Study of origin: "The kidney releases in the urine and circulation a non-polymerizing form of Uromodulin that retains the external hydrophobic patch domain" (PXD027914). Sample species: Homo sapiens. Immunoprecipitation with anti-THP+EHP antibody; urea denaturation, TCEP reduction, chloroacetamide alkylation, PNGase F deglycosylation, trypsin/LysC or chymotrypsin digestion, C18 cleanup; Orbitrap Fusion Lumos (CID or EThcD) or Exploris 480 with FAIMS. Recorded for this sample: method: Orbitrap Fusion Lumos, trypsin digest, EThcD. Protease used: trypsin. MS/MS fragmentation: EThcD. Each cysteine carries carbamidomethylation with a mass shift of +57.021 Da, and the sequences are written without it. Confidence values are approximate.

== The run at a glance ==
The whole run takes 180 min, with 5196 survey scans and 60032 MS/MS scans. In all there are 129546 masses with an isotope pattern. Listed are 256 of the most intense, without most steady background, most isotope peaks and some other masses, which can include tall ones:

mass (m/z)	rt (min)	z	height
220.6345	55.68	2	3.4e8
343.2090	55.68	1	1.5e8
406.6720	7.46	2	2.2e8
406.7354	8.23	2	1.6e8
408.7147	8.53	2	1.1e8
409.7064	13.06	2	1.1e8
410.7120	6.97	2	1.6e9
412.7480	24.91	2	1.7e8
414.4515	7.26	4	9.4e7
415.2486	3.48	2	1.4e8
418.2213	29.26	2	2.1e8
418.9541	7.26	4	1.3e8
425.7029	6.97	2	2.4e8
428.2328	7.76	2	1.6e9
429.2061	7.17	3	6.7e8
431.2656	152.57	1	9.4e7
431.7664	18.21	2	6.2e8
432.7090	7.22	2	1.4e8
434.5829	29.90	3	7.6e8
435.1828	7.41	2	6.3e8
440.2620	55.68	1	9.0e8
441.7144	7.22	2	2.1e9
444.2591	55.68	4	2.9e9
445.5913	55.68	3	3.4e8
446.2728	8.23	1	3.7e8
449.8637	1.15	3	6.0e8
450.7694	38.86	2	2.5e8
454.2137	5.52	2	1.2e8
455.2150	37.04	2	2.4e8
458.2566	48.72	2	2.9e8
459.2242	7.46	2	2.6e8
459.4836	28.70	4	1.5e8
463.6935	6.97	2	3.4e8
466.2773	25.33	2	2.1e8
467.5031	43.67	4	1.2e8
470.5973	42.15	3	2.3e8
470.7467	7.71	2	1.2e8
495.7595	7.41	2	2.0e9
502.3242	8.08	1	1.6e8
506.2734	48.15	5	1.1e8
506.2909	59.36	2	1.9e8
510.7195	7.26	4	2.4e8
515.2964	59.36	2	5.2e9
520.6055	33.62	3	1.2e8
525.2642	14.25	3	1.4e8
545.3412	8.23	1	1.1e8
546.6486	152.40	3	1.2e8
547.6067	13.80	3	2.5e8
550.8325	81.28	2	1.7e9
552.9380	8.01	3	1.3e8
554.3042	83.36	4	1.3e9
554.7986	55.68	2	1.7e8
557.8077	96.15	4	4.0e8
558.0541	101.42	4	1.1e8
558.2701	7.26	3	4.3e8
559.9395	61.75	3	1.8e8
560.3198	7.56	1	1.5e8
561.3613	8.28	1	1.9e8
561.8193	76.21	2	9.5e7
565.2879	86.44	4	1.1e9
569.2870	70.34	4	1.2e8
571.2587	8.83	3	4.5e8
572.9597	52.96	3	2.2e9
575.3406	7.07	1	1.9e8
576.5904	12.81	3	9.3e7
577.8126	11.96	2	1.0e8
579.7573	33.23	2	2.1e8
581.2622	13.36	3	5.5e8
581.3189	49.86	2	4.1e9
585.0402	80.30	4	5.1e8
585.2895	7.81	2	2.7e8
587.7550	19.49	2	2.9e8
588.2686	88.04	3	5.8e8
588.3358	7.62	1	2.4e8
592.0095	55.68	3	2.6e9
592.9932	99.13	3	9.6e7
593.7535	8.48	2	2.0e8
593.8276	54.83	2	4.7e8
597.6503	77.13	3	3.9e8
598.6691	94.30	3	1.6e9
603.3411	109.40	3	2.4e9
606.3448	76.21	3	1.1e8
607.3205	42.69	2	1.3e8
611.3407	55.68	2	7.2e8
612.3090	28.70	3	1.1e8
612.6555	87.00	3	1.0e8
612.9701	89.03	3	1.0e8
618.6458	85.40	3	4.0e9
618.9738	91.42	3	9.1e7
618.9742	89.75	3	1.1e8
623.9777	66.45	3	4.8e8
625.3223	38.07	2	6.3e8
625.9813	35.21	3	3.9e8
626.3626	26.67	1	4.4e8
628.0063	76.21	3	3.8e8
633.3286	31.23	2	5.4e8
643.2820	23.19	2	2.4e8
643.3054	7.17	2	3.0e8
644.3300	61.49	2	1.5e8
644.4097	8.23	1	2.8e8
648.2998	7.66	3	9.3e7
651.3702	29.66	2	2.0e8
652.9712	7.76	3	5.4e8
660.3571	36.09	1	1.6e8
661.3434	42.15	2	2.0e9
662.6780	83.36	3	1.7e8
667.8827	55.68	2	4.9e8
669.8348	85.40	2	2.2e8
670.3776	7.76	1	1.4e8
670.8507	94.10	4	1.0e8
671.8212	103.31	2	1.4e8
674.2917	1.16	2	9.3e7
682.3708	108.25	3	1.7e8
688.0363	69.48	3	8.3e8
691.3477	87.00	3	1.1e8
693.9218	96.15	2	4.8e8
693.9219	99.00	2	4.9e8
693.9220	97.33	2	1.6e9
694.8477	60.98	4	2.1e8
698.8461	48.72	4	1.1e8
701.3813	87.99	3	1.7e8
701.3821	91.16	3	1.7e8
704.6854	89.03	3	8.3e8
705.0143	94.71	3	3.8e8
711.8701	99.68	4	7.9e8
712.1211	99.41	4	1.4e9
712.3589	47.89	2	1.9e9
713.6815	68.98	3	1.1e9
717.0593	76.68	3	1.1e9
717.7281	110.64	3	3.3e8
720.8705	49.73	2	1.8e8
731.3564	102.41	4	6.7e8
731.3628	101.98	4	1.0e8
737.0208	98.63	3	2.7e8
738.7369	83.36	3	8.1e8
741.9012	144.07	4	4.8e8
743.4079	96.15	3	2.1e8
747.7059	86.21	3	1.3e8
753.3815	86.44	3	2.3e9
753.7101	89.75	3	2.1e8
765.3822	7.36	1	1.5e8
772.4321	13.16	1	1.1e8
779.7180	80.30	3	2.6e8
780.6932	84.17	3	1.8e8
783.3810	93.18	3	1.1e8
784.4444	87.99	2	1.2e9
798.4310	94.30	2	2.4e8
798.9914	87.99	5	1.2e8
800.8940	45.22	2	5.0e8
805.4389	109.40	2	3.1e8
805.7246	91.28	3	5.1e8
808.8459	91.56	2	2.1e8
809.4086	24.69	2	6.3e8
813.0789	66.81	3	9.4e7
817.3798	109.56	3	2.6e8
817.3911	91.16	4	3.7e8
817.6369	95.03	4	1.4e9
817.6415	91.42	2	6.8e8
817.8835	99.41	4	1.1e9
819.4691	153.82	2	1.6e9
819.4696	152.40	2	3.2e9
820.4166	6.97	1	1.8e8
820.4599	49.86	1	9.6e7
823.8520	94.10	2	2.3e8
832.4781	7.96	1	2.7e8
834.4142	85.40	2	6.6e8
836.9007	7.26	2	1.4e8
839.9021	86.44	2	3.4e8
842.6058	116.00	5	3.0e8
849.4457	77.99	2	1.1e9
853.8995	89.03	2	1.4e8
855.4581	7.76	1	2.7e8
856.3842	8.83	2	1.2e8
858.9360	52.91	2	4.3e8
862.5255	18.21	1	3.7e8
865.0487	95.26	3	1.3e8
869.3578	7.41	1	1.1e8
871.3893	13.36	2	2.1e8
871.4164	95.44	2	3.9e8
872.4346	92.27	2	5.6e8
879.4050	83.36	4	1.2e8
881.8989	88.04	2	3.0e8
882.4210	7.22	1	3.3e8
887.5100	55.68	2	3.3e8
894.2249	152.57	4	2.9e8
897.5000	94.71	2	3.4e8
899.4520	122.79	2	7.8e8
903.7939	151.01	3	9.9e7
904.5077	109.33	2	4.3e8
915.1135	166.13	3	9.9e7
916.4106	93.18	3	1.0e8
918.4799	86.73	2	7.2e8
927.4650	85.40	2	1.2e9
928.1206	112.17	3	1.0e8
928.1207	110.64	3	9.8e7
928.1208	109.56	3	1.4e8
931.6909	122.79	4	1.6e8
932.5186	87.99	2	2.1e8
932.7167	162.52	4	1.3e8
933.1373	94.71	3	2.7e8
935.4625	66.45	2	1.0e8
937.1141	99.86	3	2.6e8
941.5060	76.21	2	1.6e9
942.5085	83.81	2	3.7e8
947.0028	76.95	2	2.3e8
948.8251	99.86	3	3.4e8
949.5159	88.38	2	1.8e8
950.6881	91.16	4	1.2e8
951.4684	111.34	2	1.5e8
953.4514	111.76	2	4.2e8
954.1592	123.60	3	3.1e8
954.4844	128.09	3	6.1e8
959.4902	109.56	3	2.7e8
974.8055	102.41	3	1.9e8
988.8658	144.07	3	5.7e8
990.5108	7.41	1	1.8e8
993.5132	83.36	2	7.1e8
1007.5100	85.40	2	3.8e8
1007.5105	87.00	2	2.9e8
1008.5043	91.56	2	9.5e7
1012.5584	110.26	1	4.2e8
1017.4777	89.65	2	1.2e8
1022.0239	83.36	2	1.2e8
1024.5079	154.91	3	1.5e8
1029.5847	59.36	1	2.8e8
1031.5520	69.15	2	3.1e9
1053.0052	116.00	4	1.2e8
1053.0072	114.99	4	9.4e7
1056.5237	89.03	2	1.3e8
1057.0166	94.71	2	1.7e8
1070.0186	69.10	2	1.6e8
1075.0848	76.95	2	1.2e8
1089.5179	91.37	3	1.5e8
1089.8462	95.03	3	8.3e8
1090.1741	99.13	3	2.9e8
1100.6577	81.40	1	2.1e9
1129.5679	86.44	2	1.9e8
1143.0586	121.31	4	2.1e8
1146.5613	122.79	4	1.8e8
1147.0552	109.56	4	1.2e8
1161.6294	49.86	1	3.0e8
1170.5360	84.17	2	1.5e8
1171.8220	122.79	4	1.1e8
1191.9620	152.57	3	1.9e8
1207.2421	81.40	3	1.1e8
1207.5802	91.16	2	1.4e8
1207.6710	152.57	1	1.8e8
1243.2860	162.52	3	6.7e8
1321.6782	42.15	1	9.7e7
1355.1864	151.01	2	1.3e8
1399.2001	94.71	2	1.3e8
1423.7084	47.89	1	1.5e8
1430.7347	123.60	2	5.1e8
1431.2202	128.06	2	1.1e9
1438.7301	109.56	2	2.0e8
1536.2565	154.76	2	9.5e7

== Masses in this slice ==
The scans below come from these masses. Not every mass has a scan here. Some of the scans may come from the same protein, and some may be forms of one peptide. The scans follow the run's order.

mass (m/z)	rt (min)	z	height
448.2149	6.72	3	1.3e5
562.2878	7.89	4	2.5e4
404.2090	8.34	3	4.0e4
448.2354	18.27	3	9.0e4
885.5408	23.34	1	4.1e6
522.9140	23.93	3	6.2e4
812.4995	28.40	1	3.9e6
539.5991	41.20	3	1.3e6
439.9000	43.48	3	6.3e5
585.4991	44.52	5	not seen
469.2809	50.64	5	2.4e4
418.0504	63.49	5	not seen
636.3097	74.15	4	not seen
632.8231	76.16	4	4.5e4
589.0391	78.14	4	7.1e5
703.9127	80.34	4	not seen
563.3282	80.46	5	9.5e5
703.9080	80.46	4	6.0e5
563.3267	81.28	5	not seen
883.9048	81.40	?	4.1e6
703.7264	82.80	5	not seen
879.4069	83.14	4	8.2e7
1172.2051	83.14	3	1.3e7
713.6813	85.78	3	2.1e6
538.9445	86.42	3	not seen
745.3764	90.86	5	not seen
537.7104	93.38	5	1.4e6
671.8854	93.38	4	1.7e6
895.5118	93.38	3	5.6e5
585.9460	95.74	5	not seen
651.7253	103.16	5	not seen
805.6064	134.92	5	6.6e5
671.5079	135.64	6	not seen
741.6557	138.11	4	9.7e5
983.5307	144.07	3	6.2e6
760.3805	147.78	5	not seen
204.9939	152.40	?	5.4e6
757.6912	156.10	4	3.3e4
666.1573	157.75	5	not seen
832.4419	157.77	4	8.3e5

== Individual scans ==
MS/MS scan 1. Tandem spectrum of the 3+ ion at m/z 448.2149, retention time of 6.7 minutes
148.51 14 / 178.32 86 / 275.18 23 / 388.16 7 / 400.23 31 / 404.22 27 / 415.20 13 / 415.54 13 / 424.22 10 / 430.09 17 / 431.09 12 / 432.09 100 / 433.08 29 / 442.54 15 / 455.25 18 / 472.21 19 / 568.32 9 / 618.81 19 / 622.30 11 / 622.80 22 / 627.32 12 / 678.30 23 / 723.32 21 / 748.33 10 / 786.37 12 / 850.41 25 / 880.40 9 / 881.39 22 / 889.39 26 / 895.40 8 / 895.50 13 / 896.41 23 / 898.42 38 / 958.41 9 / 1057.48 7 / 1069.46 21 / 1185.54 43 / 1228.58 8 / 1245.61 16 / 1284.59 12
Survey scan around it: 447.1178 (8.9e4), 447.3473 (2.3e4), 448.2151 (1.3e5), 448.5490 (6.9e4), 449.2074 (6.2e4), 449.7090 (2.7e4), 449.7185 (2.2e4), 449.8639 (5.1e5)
Annotation: 275.18 (c2), 388.16 (b6^2), 400.23 (y3), 404.22 (c3), 442.54 (prec-NH3^3), 455.25 (z4), 472.21 (b8^2), 568.32 (y5), 678.30 (c5), 889.39 (c7), 1057.48 (c9), 1069.46 (z9), 1185.54 (c10)
Shortlist:
* TRECNNPAPQR | 0.99

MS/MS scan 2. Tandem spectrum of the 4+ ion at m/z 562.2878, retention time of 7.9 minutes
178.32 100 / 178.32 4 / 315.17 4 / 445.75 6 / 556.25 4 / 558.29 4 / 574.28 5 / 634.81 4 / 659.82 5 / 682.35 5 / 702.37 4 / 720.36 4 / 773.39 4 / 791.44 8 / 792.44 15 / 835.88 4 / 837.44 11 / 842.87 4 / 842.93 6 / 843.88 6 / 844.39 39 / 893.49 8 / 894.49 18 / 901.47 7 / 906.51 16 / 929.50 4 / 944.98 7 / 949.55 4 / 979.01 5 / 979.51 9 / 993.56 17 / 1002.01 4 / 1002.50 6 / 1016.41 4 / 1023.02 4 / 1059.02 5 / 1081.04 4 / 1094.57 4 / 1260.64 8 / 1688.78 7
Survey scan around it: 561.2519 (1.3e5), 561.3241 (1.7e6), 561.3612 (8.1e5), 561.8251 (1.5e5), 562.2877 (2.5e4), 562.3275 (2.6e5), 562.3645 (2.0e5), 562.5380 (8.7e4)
Annotation: 574.28 (c6), 659.82 (z12^2), 702.37 (c7), 720.36 (z21^3), 773.39 (c16^2), 837.44 (c17^2), 901.47 (c18^2), 929.50 (c10), 944.98 (c19^2), 979.01 (z19^2), 979.51 (z19^2 13C), 1002.01 (c20^2), 1002.50 (c20^2 13C), 1059.02 (c21^2), 1260.64 (c13)
Shortlist:
* ADSSPVKAGVETTTPSKQSNNK | 0.99

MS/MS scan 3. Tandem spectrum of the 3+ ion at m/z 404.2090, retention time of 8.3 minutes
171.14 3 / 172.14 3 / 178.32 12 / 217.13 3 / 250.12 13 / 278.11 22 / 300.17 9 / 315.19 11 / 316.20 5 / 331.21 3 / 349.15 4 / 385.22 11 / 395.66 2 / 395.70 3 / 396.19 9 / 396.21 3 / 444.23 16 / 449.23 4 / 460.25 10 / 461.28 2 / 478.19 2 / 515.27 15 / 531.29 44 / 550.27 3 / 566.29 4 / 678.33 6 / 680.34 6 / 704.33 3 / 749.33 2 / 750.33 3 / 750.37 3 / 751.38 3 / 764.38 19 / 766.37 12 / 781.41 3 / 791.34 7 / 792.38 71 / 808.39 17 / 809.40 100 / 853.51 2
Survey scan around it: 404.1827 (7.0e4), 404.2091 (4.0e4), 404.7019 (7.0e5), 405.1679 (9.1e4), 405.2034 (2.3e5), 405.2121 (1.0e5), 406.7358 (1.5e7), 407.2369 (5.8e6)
Annotation: 461.28 (c4), 750.33 (y7-NH3)
Shortlist:
* SRVTMSVDTSK | 0.60
Probable co-eluting peptide: NYAEVGR (2+, m/z 404.70): 278.11 (b2), 331.21 (y3), 349.15 (b3), 460.25 (y4), 478.19 (b4), 531.29 (y5)

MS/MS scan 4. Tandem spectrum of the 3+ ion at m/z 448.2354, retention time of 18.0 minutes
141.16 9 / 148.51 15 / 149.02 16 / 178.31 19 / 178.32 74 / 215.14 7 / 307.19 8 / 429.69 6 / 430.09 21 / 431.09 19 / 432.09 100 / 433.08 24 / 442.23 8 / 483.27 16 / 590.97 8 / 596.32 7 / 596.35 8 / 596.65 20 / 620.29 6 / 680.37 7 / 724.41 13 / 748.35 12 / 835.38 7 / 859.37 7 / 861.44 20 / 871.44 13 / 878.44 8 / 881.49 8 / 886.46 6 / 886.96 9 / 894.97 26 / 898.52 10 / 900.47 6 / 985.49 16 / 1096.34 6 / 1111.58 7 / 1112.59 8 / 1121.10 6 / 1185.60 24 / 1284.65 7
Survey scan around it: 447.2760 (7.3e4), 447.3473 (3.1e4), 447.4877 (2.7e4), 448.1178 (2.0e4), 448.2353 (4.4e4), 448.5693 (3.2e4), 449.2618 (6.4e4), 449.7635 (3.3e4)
Annotation: 442.23 (prec-H2O^3), 483.27 (c4), 596.35 (c5), 620.29 (z5), 724.41 (c6), 748.35 (z6), 861.44 (z7), 871.44 (c7), 985.49 (c8), 1111.58 (z9), 1112.59 (z9+H), 1185.60 (c10)
Shortlist:
* NTLHLQM(+15.99)NSLR | 0.99

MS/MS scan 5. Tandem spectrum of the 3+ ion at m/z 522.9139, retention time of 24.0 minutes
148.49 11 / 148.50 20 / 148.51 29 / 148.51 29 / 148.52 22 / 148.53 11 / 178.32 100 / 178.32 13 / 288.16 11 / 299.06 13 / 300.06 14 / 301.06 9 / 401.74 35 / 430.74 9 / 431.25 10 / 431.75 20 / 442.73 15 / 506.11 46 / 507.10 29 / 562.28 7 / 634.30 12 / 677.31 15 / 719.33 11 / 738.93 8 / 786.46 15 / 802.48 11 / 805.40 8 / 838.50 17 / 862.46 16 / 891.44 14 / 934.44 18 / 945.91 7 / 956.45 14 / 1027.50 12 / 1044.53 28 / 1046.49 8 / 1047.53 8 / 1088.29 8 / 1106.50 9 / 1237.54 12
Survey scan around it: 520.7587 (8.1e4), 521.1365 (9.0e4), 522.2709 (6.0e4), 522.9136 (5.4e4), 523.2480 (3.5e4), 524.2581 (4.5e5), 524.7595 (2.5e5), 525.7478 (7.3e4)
Annotation: 562.28 (c4), 634.30 (z6), 677.31 (c5), 719.33 (c12^2), 805.40 (c6), 891.44 (z8), 934.44 (c7), 1106.50 (c9), 1237.54 (c10)
Shortlist:
* FYHPDKEDGMLSK | 0.90

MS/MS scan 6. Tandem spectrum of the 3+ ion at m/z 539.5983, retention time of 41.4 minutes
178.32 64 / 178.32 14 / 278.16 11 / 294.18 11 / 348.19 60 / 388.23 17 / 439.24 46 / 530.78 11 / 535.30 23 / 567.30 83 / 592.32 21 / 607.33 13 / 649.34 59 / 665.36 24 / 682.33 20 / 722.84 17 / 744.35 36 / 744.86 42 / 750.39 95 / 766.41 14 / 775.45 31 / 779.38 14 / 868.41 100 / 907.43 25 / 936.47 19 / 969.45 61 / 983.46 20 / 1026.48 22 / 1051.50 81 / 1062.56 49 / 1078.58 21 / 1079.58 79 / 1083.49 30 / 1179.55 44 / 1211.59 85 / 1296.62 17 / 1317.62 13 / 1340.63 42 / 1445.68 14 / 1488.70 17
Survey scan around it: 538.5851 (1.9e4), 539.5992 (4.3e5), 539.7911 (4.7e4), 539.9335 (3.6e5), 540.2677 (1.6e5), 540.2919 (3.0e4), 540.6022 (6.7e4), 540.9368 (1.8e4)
Annotation: -
Shortlist: not identified

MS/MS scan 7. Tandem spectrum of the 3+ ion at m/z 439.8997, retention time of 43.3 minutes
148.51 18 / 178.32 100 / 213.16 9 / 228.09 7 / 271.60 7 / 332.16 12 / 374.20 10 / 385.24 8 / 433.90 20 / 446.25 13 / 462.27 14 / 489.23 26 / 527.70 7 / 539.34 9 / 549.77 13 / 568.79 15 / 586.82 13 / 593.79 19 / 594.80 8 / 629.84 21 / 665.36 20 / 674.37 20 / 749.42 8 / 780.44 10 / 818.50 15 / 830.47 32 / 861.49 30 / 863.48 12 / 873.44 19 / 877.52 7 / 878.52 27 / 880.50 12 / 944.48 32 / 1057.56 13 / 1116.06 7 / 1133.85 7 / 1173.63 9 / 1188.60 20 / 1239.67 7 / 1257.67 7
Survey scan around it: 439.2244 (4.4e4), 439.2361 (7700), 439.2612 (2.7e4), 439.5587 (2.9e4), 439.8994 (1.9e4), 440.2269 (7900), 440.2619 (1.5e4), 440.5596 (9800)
Annotation: 374.20 (c3), 433.90 (prec-H2O^3), 446.25 (z4), 462.27 (y4), 489.23 (c4), 586.82 (z10^2), 594.80 (c10^2), 674.37 (z6), 830.47 (z7), 873.44 (c7), 944.48 (c8), 1057.56 (c9), 1173.63 (z10+H), 1188.60 (c10)
Shortlist:
* ENLDRDIALMK | 0.99

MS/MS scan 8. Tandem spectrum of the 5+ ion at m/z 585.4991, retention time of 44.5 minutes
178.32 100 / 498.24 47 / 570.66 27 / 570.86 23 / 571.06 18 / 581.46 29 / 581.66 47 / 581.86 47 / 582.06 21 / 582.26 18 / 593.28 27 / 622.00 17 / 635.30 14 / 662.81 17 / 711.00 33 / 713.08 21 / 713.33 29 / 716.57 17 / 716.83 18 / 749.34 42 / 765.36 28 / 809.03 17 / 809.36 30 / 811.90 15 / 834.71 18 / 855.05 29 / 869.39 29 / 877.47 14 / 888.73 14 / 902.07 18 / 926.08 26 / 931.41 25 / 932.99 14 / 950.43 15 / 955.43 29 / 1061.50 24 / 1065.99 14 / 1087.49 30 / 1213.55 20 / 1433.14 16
Annotation: 622.00 (z16^3), 1061.50 (c10)
Shortlist:
* LTCTLSSGHSSYIIAWHQQQPGKAPR | 0.60

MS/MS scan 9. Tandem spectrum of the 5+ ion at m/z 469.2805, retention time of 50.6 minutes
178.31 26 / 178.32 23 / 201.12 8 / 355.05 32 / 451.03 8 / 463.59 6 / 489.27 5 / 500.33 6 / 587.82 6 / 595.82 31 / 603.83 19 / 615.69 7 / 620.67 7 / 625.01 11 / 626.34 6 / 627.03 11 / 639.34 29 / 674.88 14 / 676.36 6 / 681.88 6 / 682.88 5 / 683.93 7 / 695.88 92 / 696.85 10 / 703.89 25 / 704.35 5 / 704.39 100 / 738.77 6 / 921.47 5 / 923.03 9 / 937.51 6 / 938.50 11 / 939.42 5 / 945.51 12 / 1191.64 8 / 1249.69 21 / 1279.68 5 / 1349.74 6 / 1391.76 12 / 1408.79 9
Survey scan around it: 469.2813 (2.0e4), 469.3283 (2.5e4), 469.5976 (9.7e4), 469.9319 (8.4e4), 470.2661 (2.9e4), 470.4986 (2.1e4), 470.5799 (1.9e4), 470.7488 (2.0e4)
Annotation: 489.27 (c8^2), 500.33 (z4), 683.93 (z12^2)
Shortlist:
* VVLHPNYHQVDIGLIKLKQK | 0.60

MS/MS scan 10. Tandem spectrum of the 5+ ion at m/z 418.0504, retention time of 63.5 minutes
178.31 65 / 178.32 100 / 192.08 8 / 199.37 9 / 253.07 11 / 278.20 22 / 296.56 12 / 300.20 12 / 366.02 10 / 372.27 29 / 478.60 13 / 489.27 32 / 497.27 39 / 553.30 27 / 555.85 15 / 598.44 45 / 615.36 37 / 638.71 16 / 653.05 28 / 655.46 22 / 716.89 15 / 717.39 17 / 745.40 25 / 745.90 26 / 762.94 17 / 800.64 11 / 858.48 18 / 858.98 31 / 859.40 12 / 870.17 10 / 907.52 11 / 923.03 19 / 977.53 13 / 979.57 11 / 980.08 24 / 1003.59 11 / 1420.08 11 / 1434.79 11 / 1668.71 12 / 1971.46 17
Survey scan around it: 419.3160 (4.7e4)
Annotation: 372.27 (z3), 489.27 (c8^2), 497.27 (c13^3), 553.30 (c9^2), 555.85 (z10^2), 598.44 (z5), 615.36 (c16^3), 653.05 (c17^3), 655.46 (z6), 716.89 (c12^2), 717.39 (c12^2 13C), 745.40 (c13^2), 745.90 (c13^2 13C), 762.94 (z13^2), 858.48 (c15^2), 858.98 (c15^2 13C), 977.53 (c8)
Shortlist:
* VVLHPNYHQVDIGLIKLK | 0.90

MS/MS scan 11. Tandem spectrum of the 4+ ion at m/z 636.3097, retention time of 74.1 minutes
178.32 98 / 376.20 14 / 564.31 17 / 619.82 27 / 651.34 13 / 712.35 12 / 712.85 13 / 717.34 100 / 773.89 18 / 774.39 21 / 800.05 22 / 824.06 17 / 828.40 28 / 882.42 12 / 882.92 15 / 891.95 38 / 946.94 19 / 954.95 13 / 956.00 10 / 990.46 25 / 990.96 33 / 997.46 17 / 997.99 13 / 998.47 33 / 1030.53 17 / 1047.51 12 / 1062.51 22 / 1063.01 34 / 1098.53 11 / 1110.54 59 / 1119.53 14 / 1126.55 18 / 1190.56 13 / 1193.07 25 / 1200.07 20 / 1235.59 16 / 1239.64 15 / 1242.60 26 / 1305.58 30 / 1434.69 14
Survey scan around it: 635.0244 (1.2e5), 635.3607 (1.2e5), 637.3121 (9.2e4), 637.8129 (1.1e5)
Annotation: 564.31 (c6), 619.82 (z10^2), 651.34 (c7), 717.34 (c13^2), 773.89 (c14^2), 774.39 (c14^2 13C), 800.05 (z20^3), 882.42 (z14^2), 882.92 (z14^2 13C), 891.95 (c16^2), 946.94 (z15^2), 954.95 (y15^2), 990.46 (z16^2), 990.96 (z16^2 13C), 997.46 (z8), 997.99 (c18^2), 998.47 (y16^2), 1030.53 (c10), 1062.51 (c19^2), 1063.01 (c19^2 13C), 1098.53 (y18^2), 1110.54 (z9), 1119.53 (c20^2), 1190.56 (c11), 1193.07 (c21^2), 1239.64 (z10+H), 1305.58 (c12)
Shortlist:
* GAFASLSELHCDKLHVDPENFR | 0.99

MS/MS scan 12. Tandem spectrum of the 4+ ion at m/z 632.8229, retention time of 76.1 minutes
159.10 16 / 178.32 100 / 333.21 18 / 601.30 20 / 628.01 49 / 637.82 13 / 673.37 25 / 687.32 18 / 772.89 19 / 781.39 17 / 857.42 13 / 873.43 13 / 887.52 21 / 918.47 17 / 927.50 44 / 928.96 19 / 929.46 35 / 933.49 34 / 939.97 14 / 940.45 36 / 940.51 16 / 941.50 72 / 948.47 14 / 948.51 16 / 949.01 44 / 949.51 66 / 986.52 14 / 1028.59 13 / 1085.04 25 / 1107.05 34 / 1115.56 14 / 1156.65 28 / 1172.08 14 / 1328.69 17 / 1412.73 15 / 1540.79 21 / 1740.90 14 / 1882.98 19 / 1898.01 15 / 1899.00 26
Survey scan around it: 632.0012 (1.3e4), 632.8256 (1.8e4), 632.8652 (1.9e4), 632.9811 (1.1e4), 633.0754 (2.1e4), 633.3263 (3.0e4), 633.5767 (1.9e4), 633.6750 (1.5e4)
Annotation: 159.10 (z3^2), 333.21 (y3), 601.30 (z10^2), 637.82 (y11^2), 673.37 (c6), 687.32 (z12^2), 772.89 (c14^2), 781.39 (z20^3), 857.42 (z7), 873.43 (y7), 918.47 (c16^2), 928.96 (z16^2), 929.46 (z16^2 13C), 986.52 (z8+H), 1028.59 (c9), 1107.05 (c19^2), 1115.56 (z9+H), 1156.65 (c10), 1328.69 (c12)
Shortlist:
* GLEWVANIKQDGSEKYYVDSVK | 0.90

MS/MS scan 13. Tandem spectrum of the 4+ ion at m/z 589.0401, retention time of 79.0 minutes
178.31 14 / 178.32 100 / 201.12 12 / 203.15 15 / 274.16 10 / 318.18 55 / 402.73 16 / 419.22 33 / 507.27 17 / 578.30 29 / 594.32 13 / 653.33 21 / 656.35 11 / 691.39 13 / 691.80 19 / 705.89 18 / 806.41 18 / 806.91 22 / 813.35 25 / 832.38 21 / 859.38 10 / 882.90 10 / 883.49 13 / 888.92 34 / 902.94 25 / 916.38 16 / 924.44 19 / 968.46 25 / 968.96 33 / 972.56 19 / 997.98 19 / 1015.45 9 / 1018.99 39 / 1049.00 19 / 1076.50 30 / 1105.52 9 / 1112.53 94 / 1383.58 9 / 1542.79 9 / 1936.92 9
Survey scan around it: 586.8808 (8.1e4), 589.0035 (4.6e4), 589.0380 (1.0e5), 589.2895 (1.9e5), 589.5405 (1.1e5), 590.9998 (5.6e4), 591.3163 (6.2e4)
Annotation: 203.15 (c2), 318.18 (c3), 402.73 (y7^2), 419.22 (c4), 507.27 (z4), 578.30 (z5), 594.32 (y5), 653.33 (c6), 656.35 (y12^2), 691.39 (z6), 691.80 (c12^2), 705.89 (y13^2), 813.35 (c7), 832.38 (c15^2), 888.92 (c16^2), 902.94 (y16^2), 924.44 (c17^2), 968.46 (z17^2), 968.96 (z17^2 13C), 972.56 (z9), 997.98 (c18^2), 1018.99 (z18^2), 1076.50 (z19^2), 1112.53 (c20^2), 1542.79 (z14+H), 1936.92 (z17+H)
Shortlist:
* KGDTFSCM(+15.99)VGHEALPLAFTQK | 0.99

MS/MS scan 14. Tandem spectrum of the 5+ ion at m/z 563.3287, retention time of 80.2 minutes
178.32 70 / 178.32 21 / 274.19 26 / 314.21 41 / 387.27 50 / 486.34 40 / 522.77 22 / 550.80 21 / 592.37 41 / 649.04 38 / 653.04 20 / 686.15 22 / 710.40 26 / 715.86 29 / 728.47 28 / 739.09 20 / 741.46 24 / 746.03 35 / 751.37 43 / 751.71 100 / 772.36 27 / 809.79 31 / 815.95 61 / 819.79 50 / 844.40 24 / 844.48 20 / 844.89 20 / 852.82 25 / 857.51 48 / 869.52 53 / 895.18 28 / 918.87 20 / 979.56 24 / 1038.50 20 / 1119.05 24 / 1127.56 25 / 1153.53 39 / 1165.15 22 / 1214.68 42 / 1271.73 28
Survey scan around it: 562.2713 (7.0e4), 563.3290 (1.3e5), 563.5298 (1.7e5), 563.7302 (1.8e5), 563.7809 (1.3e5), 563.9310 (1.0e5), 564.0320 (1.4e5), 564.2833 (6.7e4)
Annotation: 274.19 (c2), 387.27 (c3), 486.34 (c4), 592.37 (c10^2), 649.04 (c16^3), 653.04 (z17^3), 728.47 (c6), 739.09 (y19^3), 741.46 (z7), 809.79 (z21^3), 815.95 (z14^2), 819.79 (c21^3), 852.82 (y22^3), 857.51 (c7), 869.52 (z8), 895.18 (c23^3)
Shortlist:
* KQLVEIEKVVLHPNYHQVDIGLIK | 0.90

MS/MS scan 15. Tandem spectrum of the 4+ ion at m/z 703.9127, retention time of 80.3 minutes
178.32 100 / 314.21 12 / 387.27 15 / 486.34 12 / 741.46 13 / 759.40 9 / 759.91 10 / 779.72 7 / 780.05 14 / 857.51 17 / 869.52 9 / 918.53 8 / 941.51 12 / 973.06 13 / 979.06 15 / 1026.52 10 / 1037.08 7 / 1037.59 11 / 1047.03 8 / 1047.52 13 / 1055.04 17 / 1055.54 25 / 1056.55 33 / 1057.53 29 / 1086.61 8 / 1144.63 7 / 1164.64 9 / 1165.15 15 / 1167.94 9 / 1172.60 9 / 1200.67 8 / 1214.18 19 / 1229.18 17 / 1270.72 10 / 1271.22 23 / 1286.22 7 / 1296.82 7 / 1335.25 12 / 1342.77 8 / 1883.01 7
The same neutral mass as scan 14, at another charge and at about the same time. Shared peaks include scan 14's c3, c4, c7, z7 and z8.
Annotation: 387.27 (c3), 486.34 (c4), 741.46 (z7), 759.40 (z13^2), 759.91 (z13^2 13C), 857.51 (c7), 869.52 (z8), 973.06 (c16^2), 979.06 (z17^2), 1037.08 (c17^2), 1037.59 (c17^2 13C), 1086.61 (c18^2), 1164.64 (z20^2), 1165.15 (z20^2 13C), 1200.67 (c20^2), 1214.18 (z21^2), 1229.18 (c21^2), 1270.72 (z22^2), 1271.22 (z22^2 13C), 1296.82 (c11), 1342.77 (y23^2)
Shortlist:
* KQLVEIEKVVLHPNYHQVDIGLIK | 0.90

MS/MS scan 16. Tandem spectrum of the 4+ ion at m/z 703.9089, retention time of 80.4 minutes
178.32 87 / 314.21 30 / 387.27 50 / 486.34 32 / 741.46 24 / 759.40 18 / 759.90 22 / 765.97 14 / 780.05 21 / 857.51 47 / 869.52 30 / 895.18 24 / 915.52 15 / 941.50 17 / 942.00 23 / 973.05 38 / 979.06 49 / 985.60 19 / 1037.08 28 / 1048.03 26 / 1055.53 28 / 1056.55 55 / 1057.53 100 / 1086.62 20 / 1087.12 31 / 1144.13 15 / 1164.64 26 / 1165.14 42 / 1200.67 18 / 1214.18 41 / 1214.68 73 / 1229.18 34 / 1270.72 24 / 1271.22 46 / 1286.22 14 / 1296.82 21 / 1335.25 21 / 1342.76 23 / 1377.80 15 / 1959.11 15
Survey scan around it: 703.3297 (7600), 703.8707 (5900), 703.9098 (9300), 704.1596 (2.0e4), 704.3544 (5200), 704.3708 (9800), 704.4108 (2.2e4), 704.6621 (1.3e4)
The same neutral mass as scan 14, in a different charge state and at about the same time. Recurring here: scan 14's c3, c4, c7, c23^3, z7 and z8.
Annotation: 387.27 (c3), 486.34 (c4), 741.46 (z7), 759.40 (z13^2), 759.90 (z13^2 13C), 765.97 (c13^2), 857.51 (c7), 869.52 (z8), 895.18 (c23^3), 973.05 (c16^2), 979.06 (z17^2), 985.60 (c8), 1037.08 (c17^2), 1086.62 (c18^2), 1087.12 (c18^2 13C), 1144.13 (c19^2), 1164.64 (z20^2), 1165.14 (z20^2 13C), 1200.67 (c20^2), 1214.18 (z21^2), 1214.68 (z21^2 13C), 1229.18 (c21^2), 1270.72 (z22^2), 1271.22 (z22^2 13C), 1296.82 (c11), 1342.76 (y23^2)
Shortlist:
* KQLVEIEKVVLHPNYHQVDIGLIK | 0.99

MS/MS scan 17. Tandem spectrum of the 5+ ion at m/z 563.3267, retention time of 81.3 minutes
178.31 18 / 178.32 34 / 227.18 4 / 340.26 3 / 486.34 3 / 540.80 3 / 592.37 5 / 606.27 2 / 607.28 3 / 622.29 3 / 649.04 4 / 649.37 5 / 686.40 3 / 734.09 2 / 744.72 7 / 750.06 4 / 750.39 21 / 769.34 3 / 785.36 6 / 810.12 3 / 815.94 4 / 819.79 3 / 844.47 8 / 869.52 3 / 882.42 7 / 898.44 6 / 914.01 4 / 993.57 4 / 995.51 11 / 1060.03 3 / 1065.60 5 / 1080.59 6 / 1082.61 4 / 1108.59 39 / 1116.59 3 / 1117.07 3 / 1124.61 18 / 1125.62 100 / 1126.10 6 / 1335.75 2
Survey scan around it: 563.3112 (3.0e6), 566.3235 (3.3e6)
Same precursor as scan 14. Recurring here: scan 14's c4, c10^2, c16^3, c21^3, z8 and z14^2.
Annotation: 486.34 (c4), 592.37 (c10^2), 649.04 (c16^3), 649.37 (c16^3 13C), 815.94 (z14^2), 819.79 (c21^3), 869.52 (z8)
Shortlist:
* KQLVEIEKVVLHPNYHQVDIGLIK | 0.60

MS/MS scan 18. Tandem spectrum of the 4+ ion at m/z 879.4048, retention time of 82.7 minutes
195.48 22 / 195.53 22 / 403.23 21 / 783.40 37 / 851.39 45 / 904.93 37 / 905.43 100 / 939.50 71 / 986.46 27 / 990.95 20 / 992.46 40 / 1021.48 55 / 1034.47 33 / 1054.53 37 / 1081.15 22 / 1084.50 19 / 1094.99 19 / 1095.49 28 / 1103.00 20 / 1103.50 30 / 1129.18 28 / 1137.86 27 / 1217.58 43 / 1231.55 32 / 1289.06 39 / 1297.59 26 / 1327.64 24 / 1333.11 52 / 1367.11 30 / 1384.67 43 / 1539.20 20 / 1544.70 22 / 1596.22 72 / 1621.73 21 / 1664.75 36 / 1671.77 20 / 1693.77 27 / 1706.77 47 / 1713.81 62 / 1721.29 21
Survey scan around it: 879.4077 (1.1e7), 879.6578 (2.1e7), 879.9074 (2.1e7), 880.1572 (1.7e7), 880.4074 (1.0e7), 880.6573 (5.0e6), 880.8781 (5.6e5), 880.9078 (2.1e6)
Annotation: 403.23 (c4), 783.40 (c8), 851.39 (z7), 904.93 (z17^2), 939.50 (c9), 986.46 (z18^2), 990.95 (c18^2), 1034.47 (c19^2), 1054.53 (c10), 1081.15 (z29^3), 1094.99 (z20^2), 1095.49 (z20^2 13C), 1103.00 (y20^2), 1103.50 (y20^2 13C), 1129.18 (c31^3), 1137.86 (z31^3), 1217.58 (c23^2), 1231.55 (z22^2), 1297.59 (c24^2), 1327.64 (c12), 1333.11 (c25^2), 1367.11 (z24^2), 1384.67 (c13), 1539.20 (c28^2), 1544.70 (c14), 1596.22 (c29^2), 1664.75 (c30^2)
Shortlist:
* SAVQGPPERDLCGCYSVSSVLPGCAEPWNHGK | 0.99

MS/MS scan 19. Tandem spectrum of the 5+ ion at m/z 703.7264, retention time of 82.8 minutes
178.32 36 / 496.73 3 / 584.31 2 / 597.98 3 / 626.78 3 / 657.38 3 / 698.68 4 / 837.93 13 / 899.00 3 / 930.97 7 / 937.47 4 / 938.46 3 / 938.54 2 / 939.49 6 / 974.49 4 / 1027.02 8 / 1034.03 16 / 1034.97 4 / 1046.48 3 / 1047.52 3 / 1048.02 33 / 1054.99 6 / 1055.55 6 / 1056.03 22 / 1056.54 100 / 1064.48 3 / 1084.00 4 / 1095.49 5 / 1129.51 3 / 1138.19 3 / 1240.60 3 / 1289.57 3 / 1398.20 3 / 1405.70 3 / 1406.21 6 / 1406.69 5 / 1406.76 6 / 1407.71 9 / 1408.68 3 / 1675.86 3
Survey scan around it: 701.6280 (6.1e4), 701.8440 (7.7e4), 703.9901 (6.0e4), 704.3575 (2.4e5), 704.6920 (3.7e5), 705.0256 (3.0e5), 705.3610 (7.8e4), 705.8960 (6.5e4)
Annotation: 584.31 (c11^2), 626.78 (y11^2), 938.46 (y8), 939.49 (c9), 1084.00 (c20^2)
Shortlist:
* SAVQGPPERDLCGCYSVSSVLPGCAEPWNHGK | 0.60

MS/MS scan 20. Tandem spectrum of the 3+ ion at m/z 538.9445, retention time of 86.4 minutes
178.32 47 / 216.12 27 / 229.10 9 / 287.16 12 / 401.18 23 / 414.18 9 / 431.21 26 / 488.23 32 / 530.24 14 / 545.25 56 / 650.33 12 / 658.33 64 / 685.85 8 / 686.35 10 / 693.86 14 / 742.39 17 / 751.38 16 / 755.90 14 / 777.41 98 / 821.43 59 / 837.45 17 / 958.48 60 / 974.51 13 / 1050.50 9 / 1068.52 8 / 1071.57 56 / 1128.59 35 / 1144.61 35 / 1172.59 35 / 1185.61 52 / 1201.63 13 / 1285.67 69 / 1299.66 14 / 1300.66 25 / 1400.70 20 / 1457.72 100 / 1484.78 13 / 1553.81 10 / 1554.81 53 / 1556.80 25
Annotation: 216.12 (z2), 650.33 (z15^2), 658.33 (y15^2), 751.38 (y17^2), 1128.59 (z12), 1144.61 (y12), 1185.61 (z13), 1201.63 (y13), 1300.66 (z15+H)
Shortlist:
* LEGGGGPAPPPAPPSTGR | 0.90

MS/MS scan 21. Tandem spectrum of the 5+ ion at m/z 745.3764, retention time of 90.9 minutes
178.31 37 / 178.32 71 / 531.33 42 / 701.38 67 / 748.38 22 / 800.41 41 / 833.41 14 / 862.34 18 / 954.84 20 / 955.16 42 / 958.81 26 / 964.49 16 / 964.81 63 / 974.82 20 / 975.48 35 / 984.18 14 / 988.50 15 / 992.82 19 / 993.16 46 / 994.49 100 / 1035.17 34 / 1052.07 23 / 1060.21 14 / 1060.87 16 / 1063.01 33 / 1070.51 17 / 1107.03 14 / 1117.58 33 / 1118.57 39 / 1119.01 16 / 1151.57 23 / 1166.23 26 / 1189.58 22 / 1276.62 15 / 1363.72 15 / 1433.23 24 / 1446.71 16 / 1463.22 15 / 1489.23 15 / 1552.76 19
Annotation: 531.33 (c5), 748.38 (c7), 800.41 (c15^2), 862.34 (z8), 954.84 (c26^3), 988.50 (b9), 992.82 (z27^3), 993.16 (z27^3 13C), 1060.21 (c29^3), 1063.01 (z19^2)
Shortlist:
* VLGPFCGEKAPEPISTQSHSVLILFHSDNSGENR | 0.60

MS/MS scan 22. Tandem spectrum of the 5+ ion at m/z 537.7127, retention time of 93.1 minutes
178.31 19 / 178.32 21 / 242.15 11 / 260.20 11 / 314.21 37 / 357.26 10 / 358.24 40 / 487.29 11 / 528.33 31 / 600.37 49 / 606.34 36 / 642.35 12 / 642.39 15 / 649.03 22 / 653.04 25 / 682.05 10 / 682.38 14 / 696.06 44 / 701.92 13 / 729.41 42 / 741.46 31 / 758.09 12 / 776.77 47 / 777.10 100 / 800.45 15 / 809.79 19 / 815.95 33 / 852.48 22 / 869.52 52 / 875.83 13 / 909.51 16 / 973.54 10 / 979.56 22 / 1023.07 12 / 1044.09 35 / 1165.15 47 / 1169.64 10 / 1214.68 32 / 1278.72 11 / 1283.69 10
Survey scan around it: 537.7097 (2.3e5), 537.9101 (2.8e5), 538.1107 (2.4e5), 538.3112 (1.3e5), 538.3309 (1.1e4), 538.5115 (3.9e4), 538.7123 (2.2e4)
Relative to scan 16, this peptide measures about 128.08 Da lighter. The peaks in common include scan 16's z7 and z8. Moved by the same mass, divided by the ion's charge: scan 16's c7 to 729.41 (c6 here), c13^2 to 701.92 (c12^2 here), c21^2 to 1165.15 (c20^2 here), c23^3 to 852.48 (c22^3 here), y23^2 to 1278.72 (y22^2 here).
Annotation: 242.15 (b2), 260.20 (y2), 357.26 (z3), 358.24 (c3), 487.29 (c4), 528.33 (c9^2), 600.37 (c5), 606.34 (c15^3), 642.35 (z11^2), 642.39 (z6), 649.03 (c16^3), 653.04 (z17^3), 682.05 (c17^3), 682.38 (c17^3 13C), 696.06 (z18^3), 701.92 (c12^2), 729.41 (c6), 741.46 (z7), 758.09 (c19^3), 776.77 (z20^3), 777.10 (c20^3), 809.79 (z21^3), 815.95 (z14^2), 852.48 (c22^3), 869.52 (z8), 1165.15 (c20^2), 1169.64 (z10), 1278.72 (y22^2), 1283.69 (z11)
Shortlist:
* QLVEIEKVVLHPNYHQVDIGLIK | 0.90

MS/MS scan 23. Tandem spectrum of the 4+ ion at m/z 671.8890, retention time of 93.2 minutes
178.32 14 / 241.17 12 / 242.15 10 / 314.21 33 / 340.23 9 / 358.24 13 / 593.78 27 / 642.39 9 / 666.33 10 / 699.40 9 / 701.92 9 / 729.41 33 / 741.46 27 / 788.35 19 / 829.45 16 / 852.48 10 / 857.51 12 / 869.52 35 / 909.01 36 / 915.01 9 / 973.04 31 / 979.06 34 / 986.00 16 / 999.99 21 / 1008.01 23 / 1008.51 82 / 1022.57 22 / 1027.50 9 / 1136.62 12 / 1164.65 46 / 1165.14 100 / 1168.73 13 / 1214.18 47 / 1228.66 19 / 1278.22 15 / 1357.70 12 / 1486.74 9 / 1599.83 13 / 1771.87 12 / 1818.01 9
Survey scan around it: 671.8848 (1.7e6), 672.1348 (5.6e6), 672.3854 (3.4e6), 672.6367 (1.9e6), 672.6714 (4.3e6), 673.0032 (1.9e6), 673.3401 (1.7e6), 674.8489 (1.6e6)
The same neutral mass as scan 22, at another charge and at about the same time. Recurring here: scan 22's c3, c6, c12^2, c20^2, c22^3, z6, z7 and z8.
Annotation: 242.15 (b2), 358.24 (c3), 642.39 (z6), 701.92 (c12^2), 729.41 (c6), 741.46 (z7), 852.48 (c22^3), 857.51 (c7), 869.52 (z8), 909.01 (c15^2), 915.01 (z16^2), 973.04 (c16^2), 979.06 (z17^2), 1022.57 (c17^2), 1136.62 (c19^2), 1164.65 (z20^2), 1165.14 (c20^2), 1168.73 (c10), 1214.18 (z21^2), 1278.22 (c22^2)
Shortlist:
* QLVEIEKVVLHPNYHQVDIGLIK | 0.90

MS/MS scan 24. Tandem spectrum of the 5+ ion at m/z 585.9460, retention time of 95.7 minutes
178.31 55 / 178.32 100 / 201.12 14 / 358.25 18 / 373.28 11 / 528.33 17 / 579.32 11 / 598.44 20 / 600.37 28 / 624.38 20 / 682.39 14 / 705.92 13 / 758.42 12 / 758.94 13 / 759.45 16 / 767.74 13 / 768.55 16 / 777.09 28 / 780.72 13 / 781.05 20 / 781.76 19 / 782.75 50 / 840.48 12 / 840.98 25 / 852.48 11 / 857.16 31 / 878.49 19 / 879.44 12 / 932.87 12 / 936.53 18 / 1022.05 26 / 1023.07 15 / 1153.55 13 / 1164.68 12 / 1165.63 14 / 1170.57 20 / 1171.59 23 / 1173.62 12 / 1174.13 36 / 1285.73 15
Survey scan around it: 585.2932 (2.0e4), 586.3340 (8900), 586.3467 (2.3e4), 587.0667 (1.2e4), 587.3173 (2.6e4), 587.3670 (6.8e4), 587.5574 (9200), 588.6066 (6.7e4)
Relative to scan 22, the neutral mass is about 241.17 Da heavier. The peaks in common include that scan's c3, c5, c9^2 and c22^3. Shifted by that mass, divided by the ion's charge: that scan's z3 to 598.44 (z5 here), z14^2 to 936.53 (z16^2 here), z20^3 to 857.16 (z22^3 here).
Annotation: 358.25 (c3), 373.28 (z3+H), 528.33 (c9^2), 598.44 (z5), 600.37 (c5), 624.38 (z11^2), 705.92 (z12^2), 758.94 (c13^2), 759.45 (c13^2 13C), 768.55 (z7), 840.48 (b7), 852.48 (c22^3), 857.16 (z22^3), 932.87 (c24^3), 936.53 (z16^2)
Shortlist:
* QLVEIEKVVLHPNYHQVDIGLIKLK | 0.90

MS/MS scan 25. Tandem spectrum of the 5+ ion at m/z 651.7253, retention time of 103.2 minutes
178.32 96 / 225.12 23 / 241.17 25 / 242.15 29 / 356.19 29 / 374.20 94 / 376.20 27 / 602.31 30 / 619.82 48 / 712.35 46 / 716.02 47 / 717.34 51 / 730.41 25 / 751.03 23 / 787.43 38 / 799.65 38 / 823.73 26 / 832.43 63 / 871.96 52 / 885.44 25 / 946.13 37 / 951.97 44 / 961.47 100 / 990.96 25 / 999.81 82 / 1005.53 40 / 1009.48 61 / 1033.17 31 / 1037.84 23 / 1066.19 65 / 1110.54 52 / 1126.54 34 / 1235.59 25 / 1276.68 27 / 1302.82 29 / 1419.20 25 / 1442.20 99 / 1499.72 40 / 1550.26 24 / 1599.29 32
Compared with scan 11, the neutral mass is about 712.38 Da heavier. The peaks in common include that scan's z9 and z10^2. Moved by the same mass: scan 11's c6 to 1276.68 (c12 here).
Annotation: 225.12 (b2-NH3), 242.15 (b2), 374.20 (c3), 602.31 (c5), 619.82 (z10^2), 716.02 (c19^3), 730.41 (c6), 751.03 (z19^3), 787.43 (c7), 823.73 (z21^3), 832.43 (c22^3), 871.96 (c16^2), 885.44 (z23^3), 946.13 (c25^3), 951.97 (c17^2), 961.47 (z25^3), 999.81 (z26^3), 1005.53 (c9), 1009.48 (c18^2), 1033.17 (c27^3), 1110.54 (z9), 1276.68 (c12)
Shortlist:
* QLDDLKGAFASLSELHCDKLHVDPENFR | 0.98

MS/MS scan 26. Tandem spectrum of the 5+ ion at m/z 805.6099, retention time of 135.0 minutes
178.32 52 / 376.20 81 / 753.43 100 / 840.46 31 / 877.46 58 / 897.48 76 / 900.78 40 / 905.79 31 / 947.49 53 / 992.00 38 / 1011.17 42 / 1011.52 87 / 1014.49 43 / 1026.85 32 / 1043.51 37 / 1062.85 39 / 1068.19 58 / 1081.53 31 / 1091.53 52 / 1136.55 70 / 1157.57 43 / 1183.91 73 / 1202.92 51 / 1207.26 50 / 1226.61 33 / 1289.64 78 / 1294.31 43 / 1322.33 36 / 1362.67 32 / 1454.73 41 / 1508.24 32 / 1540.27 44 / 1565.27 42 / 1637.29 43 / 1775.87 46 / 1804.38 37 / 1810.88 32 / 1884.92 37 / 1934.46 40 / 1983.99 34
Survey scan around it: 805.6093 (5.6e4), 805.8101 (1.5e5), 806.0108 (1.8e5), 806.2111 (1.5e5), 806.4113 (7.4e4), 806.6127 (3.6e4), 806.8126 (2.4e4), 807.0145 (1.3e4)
Annotation: 753.43 (c6), 840.46 (c7), 877.46 (z15^2), 897.48 (c8), 905.79 (y23^3), 947.49 (z7), 1011.52 (c9), 1014.49 (c18^2), 1026.85 (c28^3), 1043.51 (z27^3), 1091.53 (z29^3), 1136.55 (c20^2), 1202.92 (c32^3), 1207.26 (z32^3), 1289.64 (c34^3)
Shortlist:
* QLFALYSGNDVTDISDDRFPKPPEIANGYVEHLFR | 0.90

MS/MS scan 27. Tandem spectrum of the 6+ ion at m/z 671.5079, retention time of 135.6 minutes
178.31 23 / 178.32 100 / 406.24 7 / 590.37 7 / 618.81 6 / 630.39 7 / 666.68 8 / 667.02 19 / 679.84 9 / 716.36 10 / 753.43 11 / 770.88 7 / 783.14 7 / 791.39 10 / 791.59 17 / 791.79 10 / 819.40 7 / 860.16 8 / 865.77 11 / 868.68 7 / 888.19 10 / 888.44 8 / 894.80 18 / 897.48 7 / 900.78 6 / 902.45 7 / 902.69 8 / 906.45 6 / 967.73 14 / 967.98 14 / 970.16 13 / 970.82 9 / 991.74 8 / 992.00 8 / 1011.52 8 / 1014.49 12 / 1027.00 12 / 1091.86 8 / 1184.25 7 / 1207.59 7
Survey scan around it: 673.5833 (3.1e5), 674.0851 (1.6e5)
The same neutral mass as scan 26, in a different charge state. Shared peaks include scan 26's c6, c8, c9 and c18^2.
Annotation: 406.24 (c3), 590.37 (c5), 666.68 (z17^3), 716.36 (z12^2), 753.43 (c6), 897.48 (c8), 1011.52 (c9), 1014.49 (c18^2)
Shortlist:
* QLFALYSGNDVTDISDDRFPKPPEIANGYVEHLFR | 0.60

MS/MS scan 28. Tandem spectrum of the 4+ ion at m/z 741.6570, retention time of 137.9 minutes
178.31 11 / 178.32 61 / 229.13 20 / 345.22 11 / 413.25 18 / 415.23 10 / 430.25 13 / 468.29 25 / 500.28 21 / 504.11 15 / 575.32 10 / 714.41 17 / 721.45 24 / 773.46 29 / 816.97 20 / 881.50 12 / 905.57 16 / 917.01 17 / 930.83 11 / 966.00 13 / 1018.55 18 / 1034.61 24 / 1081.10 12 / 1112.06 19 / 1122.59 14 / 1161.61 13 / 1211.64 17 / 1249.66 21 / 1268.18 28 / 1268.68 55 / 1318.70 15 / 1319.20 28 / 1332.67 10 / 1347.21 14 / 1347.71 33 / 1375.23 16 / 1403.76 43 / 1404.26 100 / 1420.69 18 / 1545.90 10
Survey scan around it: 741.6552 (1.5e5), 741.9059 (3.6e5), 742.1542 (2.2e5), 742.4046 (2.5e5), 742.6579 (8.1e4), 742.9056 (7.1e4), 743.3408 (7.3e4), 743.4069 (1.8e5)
Annotation: 345.22 (y3), 430.25 (z4), 468.29 (c4), 575.32 (c10^2), 721.45 (c6), 773.46 (c14^2), 816.97 (c15^2), 881.50 (c16^2), 905.57 (c8), 917.01 (c17^2), 966.00 (z18^2), 1018.55 (z9), 1034.61 (c9), 1081.10 (c20^2), 1122.59 (z21^2), 1211.64 (c22^2), 1268.18 (c23^2), 1268.68 (c23^2 13C), 1318.70 (c24^2), 1319.20 (c24^2 13C), 1332.67 (z12), 1347.21 (c25^2), 1347.71 (c25^2 13C), 1403.76 (c26^2), 1404.26 (c26^2 13C), 1545.90 (c14)
Shortlist:
* LSLHRPALEDLLLGSEANLTCTLTGLR | 0.99

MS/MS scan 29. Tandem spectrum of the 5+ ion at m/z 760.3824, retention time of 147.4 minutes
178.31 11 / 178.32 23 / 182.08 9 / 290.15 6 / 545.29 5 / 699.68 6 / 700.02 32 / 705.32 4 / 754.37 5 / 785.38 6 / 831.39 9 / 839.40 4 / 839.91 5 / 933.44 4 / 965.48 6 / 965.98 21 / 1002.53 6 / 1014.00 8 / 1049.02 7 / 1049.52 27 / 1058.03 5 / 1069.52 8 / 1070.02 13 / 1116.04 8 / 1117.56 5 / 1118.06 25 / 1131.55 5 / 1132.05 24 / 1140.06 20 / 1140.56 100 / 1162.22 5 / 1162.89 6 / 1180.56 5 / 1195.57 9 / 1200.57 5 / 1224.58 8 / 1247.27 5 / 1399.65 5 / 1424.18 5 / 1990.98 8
Annotation: -
Shortlist: no peptide assigned

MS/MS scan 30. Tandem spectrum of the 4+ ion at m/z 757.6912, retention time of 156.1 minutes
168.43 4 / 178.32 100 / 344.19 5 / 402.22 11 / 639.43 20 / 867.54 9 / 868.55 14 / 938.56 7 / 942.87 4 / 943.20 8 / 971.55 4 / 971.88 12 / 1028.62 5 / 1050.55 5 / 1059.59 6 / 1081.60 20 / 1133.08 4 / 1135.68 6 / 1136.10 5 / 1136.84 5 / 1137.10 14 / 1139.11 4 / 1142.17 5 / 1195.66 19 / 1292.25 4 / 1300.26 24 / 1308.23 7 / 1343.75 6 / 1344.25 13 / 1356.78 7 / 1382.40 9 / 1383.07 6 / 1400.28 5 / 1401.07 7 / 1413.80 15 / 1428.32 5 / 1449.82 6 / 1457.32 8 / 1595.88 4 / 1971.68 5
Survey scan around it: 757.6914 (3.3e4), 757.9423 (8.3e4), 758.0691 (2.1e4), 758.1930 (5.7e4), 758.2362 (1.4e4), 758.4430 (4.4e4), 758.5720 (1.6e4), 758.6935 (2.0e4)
Annotation: 639.43 (z6), 867.54 (z8), 868.55 (z8+H), 971.55 (z26^3), 971.88 (z26^3 13C), 1081.60 (c19^2), 1139.11 (c20^2), 1195.66 (c21^2), 1292.25 (z23^2), 1300.26 (y23^2), 1308.23 (c23^2), 1343.75 (c24^2), 1344.25 (c24^2 13C), 1400.28 (c25^2), 1449.82 (c26^2), 1595.88 (c14)
Shortlist:
* VSNQTLSLFFTVLQDVPVRDLKPAIVK | 0.90

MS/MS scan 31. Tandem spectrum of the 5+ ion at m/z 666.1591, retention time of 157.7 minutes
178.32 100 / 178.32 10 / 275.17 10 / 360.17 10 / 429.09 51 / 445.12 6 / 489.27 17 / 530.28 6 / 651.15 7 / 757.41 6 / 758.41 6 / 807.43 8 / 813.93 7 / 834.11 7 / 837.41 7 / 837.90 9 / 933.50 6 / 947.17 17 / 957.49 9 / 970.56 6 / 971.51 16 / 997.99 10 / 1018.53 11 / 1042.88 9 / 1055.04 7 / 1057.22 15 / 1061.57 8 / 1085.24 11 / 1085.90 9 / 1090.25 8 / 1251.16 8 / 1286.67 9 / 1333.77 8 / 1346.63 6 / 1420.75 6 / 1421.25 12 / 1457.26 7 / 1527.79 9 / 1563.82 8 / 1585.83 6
Annotation: 275.17 (c2), 489.27 (c4), 530.28 (z5), 757.41 (z7), 758.41 (z7+H), 834.11 (c22^3), 837.41 (z15^2), 837.90 (z15^2 13C), 933.50 (c25^3), 947.17 (z26^3), 957.49 (z9), 971.51 (c26^3), 997.99 (z18^2), 1018.53 (z28^3), 1057.22 (c29^3), 1333.77 (c12), 1346.63 (z12+H)
Shortlist:
* EKDVSLTAFVLIALHEAKDICEAQVNSLGR | 0.90

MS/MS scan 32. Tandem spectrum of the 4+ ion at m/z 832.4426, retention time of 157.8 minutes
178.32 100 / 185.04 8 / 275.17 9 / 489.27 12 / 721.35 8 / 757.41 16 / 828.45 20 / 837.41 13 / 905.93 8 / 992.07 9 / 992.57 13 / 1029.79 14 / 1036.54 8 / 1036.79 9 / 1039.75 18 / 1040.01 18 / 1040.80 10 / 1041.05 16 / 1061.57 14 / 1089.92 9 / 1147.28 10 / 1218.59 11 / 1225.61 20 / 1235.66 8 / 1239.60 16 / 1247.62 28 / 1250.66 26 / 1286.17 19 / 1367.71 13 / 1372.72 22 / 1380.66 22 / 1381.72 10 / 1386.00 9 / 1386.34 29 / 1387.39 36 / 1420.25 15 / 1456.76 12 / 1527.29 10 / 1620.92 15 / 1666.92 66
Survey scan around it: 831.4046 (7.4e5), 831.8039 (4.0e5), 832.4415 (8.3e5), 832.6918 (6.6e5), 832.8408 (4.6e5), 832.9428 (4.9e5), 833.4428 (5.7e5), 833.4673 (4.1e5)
The same neutral mass as scan 31, in a different charge state and at about the same time. The peaks in common include scan 31's c2, c4, z7 and z15^2.
Annotation: 275.17 (c2), 489.27 (c4), 757.41 (z7), 828.45 (z8), 837.41 (z15^2), 905.93 (z16^2), 992.07 (c18^2), 992.57 (c18^2 13C), 1250.66 (c22^2), 1286.17 (c23^2), 1420.25 (z26^2), 1456.76 (c26^2), 1527.29 (z28^2)
Shortlist:
* EKDVSLTAFVLIALHEAKDICEAQVNSLGR | 0.90

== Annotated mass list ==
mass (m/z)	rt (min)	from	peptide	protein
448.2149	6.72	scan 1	TRECNNPAPQR	C6
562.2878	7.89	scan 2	ADSSPVKAGVETTTPSKQSNNK	IGLC2 (or a close relative)
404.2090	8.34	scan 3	SRVTMSVDTSK (uncertain)	IGHV4-28, if the peptide is right
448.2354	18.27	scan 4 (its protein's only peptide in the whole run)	NTLHLQM(+15.99)NSLR	IGHV3-38-3 (rests on one peptide)
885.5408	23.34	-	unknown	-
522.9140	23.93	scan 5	FYHPDKEDGMLSK	C3 of Bos taurus, a contaminant
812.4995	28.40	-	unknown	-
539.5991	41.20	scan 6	unknown	-
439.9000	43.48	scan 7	ENLDRDIALMK	F2
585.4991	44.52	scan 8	LTCTLSSGHSSYIIAWHQQQPGKAPR (uncertain)	IGLV4-60, if the peptide is right
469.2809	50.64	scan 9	VVLHPNYHQVDIGLIKLKQK (uncertain)	HPR, if the peptide is right
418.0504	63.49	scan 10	VVLHPNYHQVDIGLIKLK	HPR
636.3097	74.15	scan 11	GAFASLSELHCDKLHVDPENFR	Hemoglobin fetal subunit beta (P02081) of Bos taurus (or a close relative), a contaminant
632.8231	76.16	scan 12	GLEWVANIKQDGSEKYYVDSVK	IGHV3-7
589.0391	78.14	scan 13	KGDTFSCM(+15.99)VGHEALPLAFTQK	IGHA1
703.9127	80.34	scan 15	KQLVEIEKVVLHPNYHQVDIGLIK	HPR
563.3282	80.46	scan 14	KQLVEIEKVVLHPNYHQVDIGLIK	HPR
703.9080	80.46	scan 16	KQLVEIEKVVLHPNYHQVDIGLIK	HPR
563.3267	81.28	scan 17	KQLVEIEKVVLHPNYHQVDIGLIK (uncertain)	HPR, if the peptide is right
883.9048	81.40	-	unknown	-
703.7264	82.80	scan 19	SAVQGPPERDLCGCYSVSSVLPGCAEPWNHGK (uncertain)	IGHA1, if the peptide is right
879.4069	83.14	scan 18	SAVQGPPERDLCGCYSVSSVLPGCAEPWNHGK	IGHA1
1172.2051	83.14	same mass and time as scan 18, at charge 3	SAVQGPPERDLCGCYSVSSVLPGCAEPWNHGK	IGHA1
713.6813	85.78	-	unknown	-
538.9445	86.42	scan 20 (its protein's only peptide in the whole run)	LEGGGGPAPPPAPPSTGR	PYGO2 (rests on one peptide)
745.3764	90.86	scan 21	VLGPFCGEKAPEPISTQSHSVLILFHSDNSGENR (uncertain)	MASP1, if the peptide is right
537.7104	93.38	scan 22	QLVEIEKVVLHPNYHQVDIGLIK	HPR
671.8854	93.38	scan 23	QLVEIEKVVLHPNYHQVDIGLIK	HPR
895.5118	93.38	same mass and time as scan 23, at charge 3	QLVEIEKVVLHPNYHQVDIGLIK	HPR
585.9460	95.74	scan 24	QLVEIEKVVLHPNYHQVDIGLIKLK	HPR
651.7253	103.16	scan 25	QLDDLKGAFASLSELHCDKLHVDPENFR	Hemoglobin fetal subunit beta (P02081) of Bos taurus (or a close relative), a contaminant
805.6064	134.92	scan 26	QLFALYSGNDVTDISDDRFPKPPEIANGYVEHLFR	HPR
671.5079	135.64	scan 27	QLFALYSGNDVTDISDDRFPKPPEIANGYVEHLFR (uncertain)	HPR, if the peptide is right
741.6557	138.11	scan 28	LSLHRPALEDLLLGSEANLTCTLTGLR	IGHA1 (or a close relative)
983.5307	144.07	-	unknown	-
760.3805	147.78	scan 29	unknown	-
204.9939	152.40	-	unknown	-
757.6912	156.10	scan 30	VSNQTLSLFFTVLQDVPVRDLKPAIVK	A2M
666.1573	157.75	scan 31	EKDVSLTAFVLIALHEAKDICEAQVNSLGR	C3 of Bos taurus, a contaminant
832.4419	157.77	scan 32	EKDVSLTAFVLIALHEAKDICEAQVNSLGR	C3 of Bos taurus, a contaminant

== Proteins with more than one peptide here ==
- Scans 5, 31 and 32: 2 peptides of Complement C3 (C3, Q2UVX4, Bos taurus), a common contaminant. These scans cover residues 1137-1166 and 1490-1502 of its 1661 residues.
- Scans 10, 14, 15, 16, 22, 23, 24 and 26: 5 peptides of Haptoglobin-related protein (HPR, P00739). These scans cover residues 16-50 and 170-195 of its 348 residues. Scans 9, 17 and 27 may belong here too.
- Scans 11 and 25: 2 peptides of Hemoglobin fetal subunit beta (P02081, Bos taurus), a common contaminant. These scans cover residues 76-103 of its 145 residues.
- Scans 13, 18 and 28: 3 peptides of Immunoglobulin heavy constant alpha 1 (IGHA1, P01876). These scans cover residues 127-153, 169-200 and 307-327 of its 398 residues. 1 of the peptides could also come from a close relative. Scan 19 may belong here too.